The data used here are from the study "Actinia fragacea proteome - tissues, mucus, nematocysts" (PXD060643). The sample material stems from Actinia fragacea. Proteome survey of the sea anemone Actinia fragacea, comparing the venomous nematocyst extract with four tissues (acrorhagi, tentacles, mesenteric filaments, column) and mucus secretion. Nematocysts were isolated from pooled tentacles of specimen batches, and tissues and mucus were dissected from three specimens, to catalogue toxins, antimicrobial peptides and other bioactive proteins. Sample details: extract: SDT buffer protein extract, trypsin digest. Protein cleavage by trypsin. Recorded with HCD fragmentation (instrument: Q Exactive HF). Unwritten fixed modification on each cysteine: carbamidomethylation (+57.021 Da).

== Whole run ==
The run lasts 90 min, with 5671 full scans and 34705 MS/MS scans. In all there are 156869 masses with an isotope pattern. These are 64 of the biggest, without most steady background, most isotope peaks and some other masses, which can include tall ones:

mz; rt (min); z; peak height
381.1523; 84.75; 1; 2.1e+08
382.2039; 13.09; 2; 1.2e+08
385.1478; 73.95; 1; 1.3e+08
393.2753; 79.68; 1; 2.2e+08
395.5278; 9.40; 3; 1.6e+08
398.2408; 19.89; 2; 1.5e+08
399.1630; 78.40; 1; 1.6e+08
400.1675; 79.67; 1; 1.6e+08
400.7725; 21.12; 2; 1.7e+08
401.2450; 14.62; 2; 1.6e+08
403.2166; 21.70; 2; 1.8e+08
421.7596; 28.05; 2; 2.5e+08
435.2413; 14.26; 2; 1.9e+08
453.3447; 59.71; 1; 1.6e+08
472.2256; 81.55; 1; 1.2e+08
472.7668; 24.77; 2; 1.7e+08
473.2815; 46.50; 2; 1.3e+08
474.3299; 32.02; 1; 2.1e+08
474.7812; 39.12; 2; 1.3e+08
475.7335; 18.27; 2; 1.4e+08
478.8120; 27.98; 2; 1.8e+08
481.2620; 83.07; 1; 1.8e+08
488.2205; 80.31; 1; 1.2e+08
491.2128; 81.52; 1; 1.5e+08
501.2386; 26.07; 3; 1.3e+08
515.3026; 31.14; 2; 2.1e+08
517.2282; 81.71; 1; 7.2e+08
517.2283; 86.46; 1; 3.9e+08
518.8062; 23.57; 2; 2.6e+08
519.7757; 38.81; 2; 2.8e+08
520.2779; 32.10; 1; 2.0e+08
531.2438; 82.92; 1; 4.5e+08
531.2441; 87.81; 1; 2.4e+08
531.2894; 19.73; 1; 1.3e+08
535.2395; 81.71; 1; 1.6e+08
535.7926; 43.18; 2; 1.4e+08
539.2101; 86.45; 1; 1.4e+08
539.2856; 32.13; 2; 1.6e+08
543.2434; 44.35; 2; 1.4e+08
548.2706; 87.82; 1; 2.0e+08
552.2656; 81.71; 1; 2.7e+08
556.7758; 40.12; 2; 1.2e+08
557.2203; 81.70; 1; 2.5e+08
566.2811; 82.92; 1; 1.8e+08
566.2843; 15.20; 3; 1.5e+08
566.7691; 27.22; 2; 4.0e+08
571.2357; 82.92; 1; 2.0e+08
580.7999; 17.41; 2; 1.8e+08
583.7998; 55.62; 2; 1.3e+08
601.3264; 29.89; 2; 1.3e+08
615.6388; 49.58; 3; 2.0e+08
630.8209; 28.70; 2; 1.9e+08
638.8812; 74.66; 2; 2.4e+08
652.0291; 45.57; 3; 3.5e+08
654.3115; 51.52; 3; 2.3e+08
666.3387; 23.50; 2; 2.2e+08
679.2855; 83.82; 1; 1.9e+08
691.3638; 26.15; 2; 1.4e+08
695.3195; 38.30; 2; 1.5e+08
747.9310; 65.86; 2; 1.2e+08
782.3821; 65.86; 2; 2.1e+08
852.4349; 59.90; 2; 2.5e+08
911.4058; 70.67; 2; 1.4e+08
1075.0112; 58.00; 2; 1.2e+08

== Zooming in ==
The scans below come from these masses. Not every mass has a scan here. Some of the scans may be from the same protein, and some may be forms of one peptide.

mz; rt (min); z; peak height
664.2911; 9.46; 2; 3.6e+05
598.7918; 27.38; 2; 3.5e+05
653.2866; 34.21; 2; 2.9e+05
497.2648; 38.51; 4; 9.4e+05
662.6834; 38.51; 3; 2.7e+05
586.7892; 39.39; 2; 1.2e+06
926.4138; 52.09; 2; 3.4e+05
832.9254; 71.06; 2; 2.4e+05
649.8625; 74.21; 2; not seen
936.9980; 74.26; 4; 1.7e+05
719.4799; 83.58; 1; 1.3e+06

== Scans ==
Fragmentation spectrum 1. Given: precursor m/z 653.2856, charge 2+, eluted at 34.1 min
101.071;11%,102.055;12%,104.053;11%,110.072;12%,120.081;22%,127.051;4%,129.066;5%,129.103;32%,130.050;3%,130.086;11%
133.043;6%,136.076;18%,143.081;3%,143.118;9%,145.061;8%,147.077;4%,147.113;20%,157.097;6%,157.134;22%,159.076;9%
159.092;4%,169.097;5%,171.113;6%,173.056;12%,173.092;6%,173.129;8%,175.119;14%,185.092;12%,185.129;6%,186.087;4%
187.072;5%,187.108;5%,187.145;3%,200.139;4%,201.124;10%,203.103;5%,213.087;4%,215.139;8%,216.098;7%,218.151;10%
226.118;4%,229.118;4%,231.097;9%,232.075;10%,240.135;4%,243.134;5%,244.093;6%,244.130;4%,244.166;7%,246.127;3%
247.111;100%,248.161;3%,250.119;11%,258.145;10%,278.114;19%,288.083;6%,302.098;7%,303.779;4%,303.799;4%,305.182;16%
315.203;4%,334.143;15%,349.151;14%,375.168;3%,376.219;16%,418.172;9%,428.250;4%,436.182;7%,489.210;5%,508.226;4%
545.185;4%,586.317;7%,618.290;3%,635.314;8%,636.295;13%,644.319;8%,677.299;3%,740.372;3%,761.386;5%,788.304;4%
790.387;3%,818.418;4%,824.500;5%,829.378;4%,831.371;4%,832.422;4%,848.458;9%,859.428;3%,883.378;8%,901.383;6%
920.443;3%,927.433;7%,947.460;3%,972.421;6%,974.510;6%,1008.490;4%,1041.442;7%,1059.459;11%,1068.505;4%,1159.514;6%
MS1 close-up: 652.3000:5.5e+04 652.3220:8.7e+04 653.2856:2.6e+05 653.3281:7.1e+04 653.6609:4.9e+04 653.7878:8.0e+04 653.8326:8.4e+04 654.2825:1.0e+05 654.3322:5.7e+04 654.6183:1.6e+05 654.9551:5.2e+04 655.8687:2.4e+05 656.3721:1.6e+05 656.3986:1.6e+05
Fragment ions: 247.111 (y2 +PM), 334.143 (y3 +S), 761.386 (y7), 832.422 (y8 +A), 173.056 (b2 +GD), 288.083 (b3 +D), 545.185 (b6 +GEA), 788.304 (b8 +DK), 901.383 (b9 +L), 972.421 (b10 +A), 1059.459 (b11 +S), 883.378 (b9-H2O), 1041.442 (b11-H2O), 145.061 (a2), 302.098 (int DGE), 428.250 (int ADKL), 102.055 (immonium E), 104.053 (immonium M)
Peptide matches: {"GDDGEADKLASPM": "very strong"}
From: Protein/nucleic acid deglycase DJ-1-like (LOC116308103, A0A6P8J3W3, Actinia tenebrosa)

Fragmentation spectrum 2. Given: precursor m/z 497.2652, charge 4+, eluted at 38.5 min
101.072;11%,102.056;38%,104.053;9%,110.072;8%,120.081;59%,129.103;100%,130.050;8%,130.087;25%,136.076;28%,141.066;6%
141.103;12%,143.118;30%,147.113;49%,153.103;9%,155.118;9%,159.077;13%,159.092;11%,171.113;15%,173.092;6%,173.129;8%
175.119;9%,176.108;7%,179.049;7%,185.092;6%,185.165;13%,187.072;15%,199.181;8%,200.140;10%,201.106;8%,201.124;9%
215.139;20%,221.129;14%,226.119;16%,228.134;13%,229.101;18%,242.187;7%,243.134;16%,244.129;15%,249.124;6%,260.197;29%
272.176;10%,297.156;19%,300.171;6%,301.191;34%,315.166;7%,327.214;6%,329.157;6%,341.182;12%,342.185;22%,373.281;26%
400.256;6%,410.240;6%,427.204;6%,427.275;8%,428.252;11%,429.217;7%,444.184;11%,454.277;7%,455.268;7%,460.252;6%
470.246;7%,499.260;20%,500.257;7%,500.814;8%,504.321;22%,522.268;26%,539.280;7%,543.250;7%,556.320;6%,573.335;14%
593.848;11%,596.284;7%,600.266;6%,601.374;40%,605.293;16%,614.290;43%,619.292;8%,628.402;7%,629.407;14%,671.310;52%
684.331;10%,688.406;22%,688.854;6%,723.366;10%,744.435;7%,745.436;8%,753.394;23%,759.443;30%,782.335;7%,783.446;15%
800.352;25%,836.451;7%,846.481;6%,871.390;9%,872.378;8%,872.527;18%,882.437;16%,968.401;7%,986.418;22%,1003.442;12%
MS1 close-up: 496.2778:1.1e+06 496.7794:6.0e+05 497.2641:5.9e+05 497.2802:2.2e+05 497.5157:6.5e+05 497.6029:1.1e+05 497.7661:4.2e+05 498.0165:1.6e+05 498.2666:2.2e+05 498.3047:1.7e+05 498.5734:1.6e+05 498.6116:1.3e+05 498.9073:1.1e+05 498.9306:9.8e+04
Fragment ions: 147.113 (y1 +K), 260.197 (y2 +L), 373.281 (y3 +L), 504.321 (y4 +M), 601.374 (y5 +P), 301.191 (y5^2), 688.406 (y6 +S), 759.443 (y7 +A), 872.527 (y8 +L), 500.814 (y9^2 +K), 593.848 (y11^2 +AD), 171.113 (b2 +AV), 327.214 (b3 +R), 499.260 (b5 +GD), 614.290 (b6 +D), 671.310 (b7 +G), 800.352 (b8 +E), 871.390 (b9 +A), 986.418 (b10 +D), 129.103 (y1-H2O), 130.087 (y1-NH3), 242.187 (y2-H2O), 428.252 (y8-NH3^2), 153.103 (b2-H2O), 596.284 (b6-H2O), 968.401 (b10-H2O), 605.293 (b12-H2O^2), 684.331 (b14-H2O^2), 143.118 (a2), 141.066 (int AS-H2O), 159.077 (int AS), 185.092 (int SP), 187.072 (int GE), 201.106 (int PM-CO), 229.101 (int PM), 244.129 (int DK), 315.166 (int ADK), 329.157 (int RGD), 342.185 (int PML), 400.256 (int KLAS), 429.217 (int SPML), 444.184 (int RGDD), 455.268 (int PMLL), 102.056 (immonium E), 104.053 (immonium M)
Peptide matches: {"AVRGDDGEADKLASPMLLK": "very strong"}
From: Protein/nucleic acid deglycase DJ-1-like (LOC116308103, A0A6P8J3W3, Actinia tenebrosa)

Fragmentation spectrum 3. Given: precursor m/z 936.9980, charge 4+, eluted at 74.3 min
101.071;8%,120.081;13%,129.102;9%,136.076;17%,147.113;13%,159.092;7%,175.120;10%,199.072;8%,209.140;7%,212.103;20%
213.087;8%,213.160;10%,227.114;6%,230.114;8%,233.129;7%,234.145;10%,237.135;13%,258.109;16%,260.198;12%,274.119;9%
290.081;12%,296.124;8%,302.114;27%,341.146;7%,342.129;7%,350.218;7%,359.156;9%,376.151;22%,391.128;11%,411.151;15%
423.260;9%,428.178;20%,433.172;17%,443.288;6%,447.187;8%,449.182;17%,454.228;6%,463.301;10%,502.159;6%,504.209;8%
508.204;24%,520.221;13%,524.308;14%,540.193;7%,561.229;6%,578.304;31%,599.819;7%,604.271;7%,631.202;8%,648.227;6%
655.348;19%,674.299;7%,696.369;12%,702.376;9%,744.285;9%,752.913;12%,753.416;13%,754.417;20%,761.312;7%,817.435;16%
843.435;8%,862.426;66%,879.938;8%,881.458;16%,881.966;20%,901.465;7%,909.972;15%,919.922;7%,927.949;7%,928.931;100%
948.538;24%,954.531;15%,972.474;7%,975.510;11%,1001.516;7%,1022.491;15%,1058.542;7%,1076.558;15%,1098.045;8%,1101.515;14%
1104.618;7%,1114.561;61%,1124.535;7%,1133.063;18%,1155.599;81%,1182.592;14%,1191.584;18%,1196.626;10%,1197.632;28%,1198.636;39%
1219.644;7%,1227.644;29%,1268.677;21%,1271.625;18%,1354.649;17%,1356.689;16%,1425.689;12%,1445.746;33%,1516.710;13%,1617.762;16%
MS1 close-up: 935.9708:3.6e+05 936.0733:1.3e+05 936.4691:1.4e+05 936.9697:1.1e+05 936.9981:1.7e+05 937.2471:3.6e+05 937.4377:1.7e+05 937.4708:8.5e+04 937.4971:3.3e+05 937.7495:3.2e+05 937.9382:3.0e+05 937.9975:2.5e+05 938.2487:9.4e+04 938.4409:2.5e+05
Fragment ions: 147.113 (y1 +K), 702.376 (y7), 1001.516 (y10 +GLE), 1058.542 (y11 +G), 1155.599 (y12 +P), 578.304 (y12^2), 1268.677 (y13 +L), 237.135 (b2 +HV), 350.218 (b3 +I), 463.301 (b4 +I), 1104.618 (b10), 1219.644 (b11 +D), 696.369 (b13^2 +TA), 752.913 (b14^2 +L), 1133.063 (b21^2), 129.102 (y1-H2O), 901.465 (b17-NH3^2), 209.140 (a2), 136.076 (immonium Y), 753.416 (b14^2+i)
Peptide matches: {"HVIIKPDMGIDTALKQ(deam)GPYDAVILPGGLEGAENLAK": "weak", "HVIIKPDMGIDTALKQGPYDAVILPGGLEGAENLAK isolated at M+1": "very weak"}
From: Protein/nucleic acid deglycase DJ-1-like (LOC116308103, A0A6P8J3W3, Actinia tenebrosa)

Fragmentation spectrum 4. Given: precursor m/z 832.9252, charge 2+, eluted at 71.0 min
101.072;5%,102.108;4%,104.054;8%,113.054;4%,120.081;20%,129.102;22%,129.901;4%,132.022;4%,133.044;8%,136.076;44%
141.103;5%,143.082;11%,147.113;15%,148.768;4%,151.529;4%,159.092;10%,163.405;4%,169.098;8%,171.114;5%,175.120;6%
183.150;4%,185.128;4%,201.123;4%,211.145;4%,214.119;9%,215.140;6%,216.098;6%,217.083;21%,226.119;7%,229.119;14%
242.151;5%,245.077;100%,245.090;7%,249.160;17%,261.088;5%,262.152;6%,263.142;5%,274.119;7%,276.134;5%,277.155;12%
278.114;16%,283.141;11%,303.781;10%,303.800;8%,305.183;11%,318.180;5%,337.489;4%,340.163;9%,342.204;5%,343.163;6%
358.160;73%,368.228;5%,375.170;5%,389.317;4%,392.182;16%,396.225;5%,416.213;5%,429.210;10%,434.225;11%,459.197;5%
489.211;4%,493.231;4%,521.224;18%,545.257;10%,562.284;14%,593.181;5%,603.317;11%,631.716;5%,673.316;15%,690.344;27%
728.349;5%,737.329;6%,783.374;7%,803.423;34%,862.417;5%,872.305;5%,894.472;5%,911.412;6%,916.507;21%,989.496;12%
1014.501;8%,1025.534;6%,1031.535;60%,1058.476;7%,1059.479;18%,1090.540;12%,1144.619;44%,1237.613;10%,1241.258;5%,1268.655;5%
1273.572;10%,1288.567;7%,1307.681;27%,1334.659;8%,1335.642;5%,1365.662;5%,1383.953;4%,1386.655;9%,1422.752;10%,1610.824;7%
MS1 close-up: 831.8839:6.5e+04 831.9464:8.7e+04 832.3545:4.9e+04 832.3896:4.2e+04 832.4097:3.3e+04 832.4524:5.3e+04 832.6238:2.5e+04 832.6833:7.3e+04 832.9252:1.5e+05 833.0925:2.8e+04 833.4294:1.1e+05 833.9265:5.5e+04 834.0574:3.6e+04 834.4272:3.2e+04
Fragment ions: 147.113 (y1 +K), 305.183 (y3 +GT), 434.225 (y4 +E), 562.284 (y5 +Q), 690.344 (y6 +Q), 803.423 (y7 +L), 916.507 (y8 +L), 1031.535 (y9 +D), 1144.619 (y10 +L), 1307.681 (y11 +Y), 245.077 (b2 +DE), 358.160 (b3 +L), 521.224 (b4 +Y), 862.417 (b7 +LDL), 129.102 (y1-H2O), 416.213 (y4-H2O), 545.257 (y5-NH3), 673.316 (y6-NH3), 1014.501 (y9-NH3), 217.083 (a2), 493.231 (a4), 201.123 (int LD-CO), 229.119 (int LD), 242.151 (int LQ), 249.160 (int LY-CO), 277.155 (int LY), 342.204 (int LDL), 392.182 (int YLD), 101.072 (immonium Q), 136.076 (immonium Y)
Peptide matches: {"DELYLDLLQQEGTK": "very strong"}
From: Chondroitin proteoglycan 2-like isoform X1 (LOC116296439, A0A6P8I5Q4, Actinia tenebrosa)

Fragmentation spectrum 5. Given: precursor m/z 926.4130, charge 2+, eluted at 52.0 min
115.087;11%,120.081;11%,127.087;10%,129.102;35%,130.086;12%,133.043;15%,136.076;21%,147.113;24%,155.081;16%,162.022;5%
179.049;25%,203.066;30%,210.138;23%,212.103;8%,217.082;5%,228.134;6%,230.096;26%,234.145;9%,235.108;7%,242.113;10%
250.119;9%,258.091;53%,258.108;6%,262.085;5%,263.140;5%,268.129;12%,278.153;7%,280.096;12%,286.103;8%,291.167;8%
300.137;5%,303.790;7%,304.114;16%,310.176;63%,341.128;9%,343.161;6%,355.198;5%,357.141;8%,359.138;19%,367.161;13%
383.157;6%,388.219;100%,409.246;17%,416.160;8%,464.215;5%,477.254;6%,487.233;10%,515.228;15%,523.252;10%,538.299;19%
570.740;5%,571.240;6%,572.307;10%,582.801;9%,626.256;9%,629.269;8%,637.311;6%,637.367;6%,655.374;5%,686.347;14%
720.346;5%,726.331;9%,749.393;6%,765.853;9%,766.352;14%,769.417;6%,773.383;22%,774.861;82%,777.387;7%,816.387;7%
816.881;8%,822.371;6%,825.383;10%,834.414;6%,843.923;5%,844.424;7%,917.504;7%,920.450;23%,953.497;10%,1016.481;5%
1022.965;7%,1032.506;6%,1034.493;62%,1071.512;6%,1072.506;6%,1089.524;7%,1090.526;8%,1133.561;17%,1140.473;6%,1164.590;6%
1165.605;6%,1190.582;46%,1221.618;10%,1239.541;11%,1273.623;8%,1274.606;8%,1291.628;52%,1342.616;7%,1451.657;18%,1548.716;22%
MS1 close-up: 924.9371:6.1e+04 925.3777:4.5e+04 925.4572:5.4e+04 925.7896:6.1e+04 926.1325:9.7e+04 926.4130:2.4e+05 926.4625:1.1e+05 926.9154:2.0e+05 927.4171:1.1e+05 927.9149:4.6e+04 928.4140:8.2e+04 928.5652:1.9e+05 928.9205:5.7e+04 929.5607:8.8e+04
Fragment ions: 147.113 (y1 +K), 310.176 (y2 +Y), 409.246 (y3 +V), 572.307 (y4 +Y), 686.347 (y5 +N), 773.383 (y6 +S), 920.450 (y7 +F), 1034.493 (y8 +N), 1133.561 (y9 +V), 1190.582 (y10 +G), 1291.628 (y11 +T), 1451.657 (y12 +C), 726.331 (y12^2), 1548.716 (y13 +P), 774.861 (y13^2), 825.383 (y14^2 +T), 203.066 (b2 +SD), 304.114 (b3 +T), 129.102 (y1-H2O), 130.086 (y1-NH3), 1016.481 (y8-H2O), 1273.623 (y11-H2O), 1274.606 (y11-NH3), 637.311 (y11-H2O^2), 765.853 (y13-H2O^2), 766.352 (y13-NH3^2), 816.387 (y14-H2O^2), 286.103 (b3-H2O), 383.157 (b4-H2O), 217.082 (int DT), 230.096 (int PC-CO), 235.108 (int FS), 258.091 (int PC), 262.085 (int CT), 263.140 (int YV), 341.128 (int TPC-H2O), 359.138 (int TPC), 416.160 (int PCTG), 464.215 (int SNYV), 515.228 (int PCTGV), 629.269 (int PCTGVN), 120.081 (immonium F), 133.043 (immonium C(cam)), 136.076 (immonium Y)
Peptide matches: {"SDTPCTGVNFSNYVYK": "very strong"}
From: Uncharacterized protein LOC116294312 (LOC116294312, A0A6P8HQA9, Actinia tenebrosa)

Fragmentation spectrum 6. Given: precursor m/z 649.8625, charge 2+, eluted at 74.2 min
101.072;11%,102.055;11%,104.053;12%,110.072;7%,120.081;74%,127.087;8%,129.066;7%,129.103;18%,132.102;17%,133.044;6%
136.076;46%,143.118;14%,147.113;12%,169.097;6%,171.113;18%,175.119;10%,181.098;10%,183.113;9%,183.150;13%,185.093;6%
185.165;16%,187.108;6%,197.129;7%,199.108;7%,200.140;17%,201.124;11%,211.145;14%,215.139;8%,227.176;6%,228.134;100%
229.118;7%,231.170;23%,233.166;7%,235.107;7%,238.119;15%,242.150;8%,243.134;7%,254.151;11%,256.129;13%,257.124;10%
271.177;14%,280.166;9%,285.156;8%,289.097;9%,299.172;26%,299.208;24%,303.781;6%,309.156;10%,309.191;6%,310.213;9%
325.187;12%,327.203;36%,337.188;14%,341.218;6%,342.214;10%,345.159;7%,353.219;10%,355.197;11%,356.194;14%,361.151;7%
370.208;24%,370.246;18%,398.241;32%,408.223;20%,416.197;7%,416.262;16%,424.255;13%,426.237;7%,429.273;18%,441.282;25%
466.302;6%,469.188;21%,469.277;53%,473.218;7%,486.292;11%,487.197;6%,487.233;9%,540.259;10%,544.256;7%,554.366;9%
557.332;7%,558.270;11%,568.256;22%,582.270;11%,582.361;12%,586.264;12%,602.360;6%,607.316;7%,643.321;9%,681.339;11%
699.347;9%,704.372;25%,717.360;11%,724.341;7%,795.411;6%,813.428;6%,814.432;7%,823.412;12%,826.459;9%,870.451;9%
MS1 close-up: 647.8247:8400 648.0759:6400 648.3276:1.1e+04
Fragment ions: 132.102 (y1 +L), 231.170 (y2 +V), 429.273 (y4 +PT), 486.292 (y5 +G), 557.332 (y6 +A), 717.360 (y7 +C), 228.134 (b3 +GGI), 327.203 (b4 +V), 398.241 (b5 +A), 469.277 (b6 +A), 582.361 (b7 +I), 813.428 (b9 +CA), 870.451 (b10 +G), 699.347 (y7-H2O), 309.191 (b4-H2O), 795.411 (b9-H2O), 200.140 (a3), 299.208 (a4), 370.246 (a5), 441.282 (a6), 554.366 (a7), 238.119 (int GPT-H2O), 242.150 (int VAA), 256.129 (int GPT), 289.097 (int CAG), 341.218 (int GIVA), 345.159 (int AIC), 355.197 (int GPTV), 416.197 (int AAIC), 133.044 (immonium C(cam))
Peptide matches: {"GGIVAAICAGPTVL": "very strong"}
From: Protein/nucleic acid deglycase DJ-1-like (LOC116308103, A0A6P8J3W3, Actinia tenebrosa)

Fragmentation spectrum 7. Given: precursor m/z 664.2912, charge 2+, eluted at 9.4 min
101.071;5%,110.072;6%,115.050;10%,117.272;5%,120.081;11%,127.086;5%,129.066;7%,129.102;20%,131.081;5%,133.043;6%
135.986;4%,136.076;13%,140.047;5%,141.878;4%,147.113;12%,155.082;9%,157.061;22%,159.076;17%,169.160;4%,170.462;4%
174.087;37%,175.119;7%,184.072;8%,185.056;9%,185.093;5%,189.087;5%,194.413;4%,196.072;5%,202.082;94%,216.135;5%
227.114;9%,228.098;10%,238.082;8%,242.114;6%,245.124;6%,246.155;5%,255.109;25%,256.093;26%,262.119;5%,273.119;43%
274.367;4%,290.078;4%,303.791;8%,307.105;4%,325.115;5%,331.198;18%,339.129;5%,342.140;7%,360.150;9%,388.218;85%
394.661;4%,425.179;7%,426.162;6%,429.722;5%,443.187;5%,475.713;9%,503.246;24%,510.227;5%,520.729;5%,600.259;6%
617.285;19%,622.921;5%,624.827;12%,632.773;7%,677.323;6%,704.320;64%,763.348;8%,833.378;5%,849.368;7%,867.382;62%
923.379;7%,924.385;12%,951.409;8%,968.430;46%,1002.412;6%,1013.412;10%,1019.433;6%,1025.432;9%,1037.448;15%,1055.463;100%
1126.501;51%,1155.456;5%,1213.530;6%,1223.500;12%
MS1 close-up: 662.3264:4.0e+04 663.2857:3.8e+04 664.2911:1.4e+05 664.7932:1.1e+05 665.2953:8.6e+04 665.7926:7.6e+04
Fragment ions: 147.113 (y1 +K), 331.198 (y3 +PS), 388.218 (y4 +G), 503.246 (y5 +D), 617.285 (y6 +N), 704.320 (y7 +S), 867.382 (y8 +Y), 968.430 (y9 +T), 1055.463 (y10 +S), 1126.501 (y11 +A), 1213.530 (y12 +S), 202.082 (b2 +NS), 273.119 (b3 +A), 360.150 (b4 +S), 129.102 (y1-H2O), 216.135 (y2-H2O), 600.259 (y6-NH3), 849.368 (y8-H2O), 951.409 (y9-NH3), 475.713 (y9-H2O^2), 1037.448 (y10-H2O), 184.072 (b2-H2O), 185.056 (b2-NH3), 255.109 (b3-H2O), 256.093 (b3-NH3), 342.140 (b4-H2O), 443.187 (b5-H2O), 174.087 (a2), 245.124 (a3), 127.086 (int GP-CO), 131.081 (int SA-CO), 155.082 (int GP), 159.076 (int SA), 185.093 (int PS), 189.087 (int ST), 242.114 (int GPS), 136.076 (immonium Y)
Peptide matches: {"NSASTYSNDGPSK": "very strong"}
From: Uncharacterized protein LOC116294312 (LOC116294312, A0A6P8HQA9, Actinia tenebrosa)

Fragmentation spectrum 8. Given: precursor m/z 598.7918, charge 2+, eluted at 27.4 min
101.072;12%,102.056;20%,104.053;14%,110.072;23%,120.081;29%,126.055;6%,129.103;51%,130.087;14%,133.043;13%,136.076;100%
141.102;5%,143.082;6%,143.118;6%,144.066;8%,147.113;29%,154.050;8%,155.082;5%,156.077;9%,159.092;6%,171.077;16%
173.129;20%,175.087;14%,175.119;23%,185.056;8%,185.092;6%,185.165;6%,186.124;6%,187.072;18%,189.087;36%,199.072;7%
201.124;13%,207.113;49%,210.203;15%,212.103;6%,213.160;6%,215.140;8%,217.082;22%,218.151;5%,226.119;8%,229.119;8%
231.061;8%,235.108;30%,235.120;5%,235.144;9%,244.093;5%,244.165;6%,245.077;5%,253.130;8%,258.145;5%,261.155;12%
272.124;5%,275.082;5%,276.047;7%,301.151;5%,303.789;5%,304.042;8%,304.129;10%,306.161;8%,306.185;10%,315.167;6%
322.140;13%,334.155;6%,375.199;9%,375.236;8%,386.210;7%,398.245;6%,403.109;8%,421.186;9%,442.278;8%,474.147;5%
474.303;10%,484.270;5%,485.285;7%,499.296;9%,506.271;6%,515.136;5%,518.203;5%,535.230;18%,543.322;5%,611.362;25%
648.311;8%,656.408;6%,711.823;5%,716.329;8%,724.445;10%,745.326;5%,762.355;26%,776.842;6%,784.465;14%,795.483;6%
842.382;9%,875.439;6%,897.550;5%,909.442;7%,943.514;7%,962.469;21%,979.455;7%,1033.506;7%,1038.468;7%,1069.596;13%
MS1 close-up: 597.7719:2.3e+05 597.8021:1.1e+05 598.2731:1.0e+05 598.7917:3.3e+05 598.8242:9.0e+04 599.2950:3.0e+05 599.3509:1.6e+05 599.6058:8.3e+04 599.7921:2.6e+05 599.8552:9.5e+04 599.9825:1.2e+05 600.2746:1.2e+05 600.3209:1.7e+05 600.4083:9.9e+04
Fragment ions: 147.113 (y1 +K), 261.155 (y2 +N), 375.199 (y3 +N), 535.230 (y4 +C), 648.311 (y5 +L), 762.355 (y6 +N), 875.439 (y7 +I), 962.469 (y8 +S), 1033.506 (y9 +A), 235.108 (b2 +YA), 322.140 (b3 +S), 129.103 (y1-H2O), 130.087 (y1-NH3), 518.203 (y4-NH3), 745.326 (y6-NH3), 304.129 (b3-H2O), 207.113 (a2), 315.167 (int SIN), 133.043 (immonium C(cam)), 136.076 (immonium Y)
Peptide matches: {"YASINLCNNK": "very strong"}
From: Uncharacterized protein LOC116294312 (LOC116294312, A0A6P8HQA9, Actinia tenebrosa)

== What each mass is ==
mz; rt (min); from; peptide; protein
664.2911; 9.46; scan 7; NSASTYSNDGPSK; Uncharacterized protein LOC116294312 (A0A6P8HQA9)
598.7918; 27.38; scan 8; YASINLCNNK; Uncharacterized protein LOC116294312 (A0A6P8HQA9)
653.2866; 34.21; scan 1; GDDGEADKLASPM; Protein/nucleic acid deglycase DJ-1-like (A0A6P8J3W3)
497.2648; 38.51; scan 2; AVRGDDGEADKLASPMLLK; Protein/nucleic acid deglycase DJ-1-like (A0A6P8J3W3)
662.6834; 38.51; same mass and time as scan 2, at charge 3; AVRGDDGEADKLASPMLLK; Protein/nucleic acid deglycase DJ-1-like (A0A6P8J3W3)
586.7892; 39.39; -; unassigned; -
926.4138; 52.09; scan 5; SDTPCTGVNFSNYVYK; Uncharacterized protein LOC116294312 (A0A6P8HQA9)
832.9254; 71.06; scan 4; DELYLDLLQQEGTK; Chondroitin proteoglycan 2-like isoform X1 (A0A6P8I5Q4)
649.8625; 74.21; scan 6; GGIVAAICAGPTVL; Protein/nucleic acid deglycase DJ-1-like (A0A6P8J3W3)
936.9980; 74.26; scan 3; HVIIKPDMGIDTALKQ(deam)GPYDAVILPGGLEGAENLAK (uncertain); Protein/nucleic acid deglycase DJ-1-like (A0A6P8J3W3)
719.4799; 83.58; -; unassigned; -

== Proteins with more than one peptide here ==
- Scans 1, 2, 3 and 6: 4 peptides of Protein/nucleic acid deglycase DJ-1-like (LOC116308103, A0A6P8J3W3, Actinia tenebrosa). These scans cover residues 51-86, 101-114 and 170-188 of its 188 residues.
- Scans 5, 7 and 8: 3 peptides of Uncharacterized protein LOC116294312 (LOC116294312, A0A6P8HQA9, Actinia tenebrosa). These scans cover residues 128-140, 154-169 and 195-204 of its 219 residues.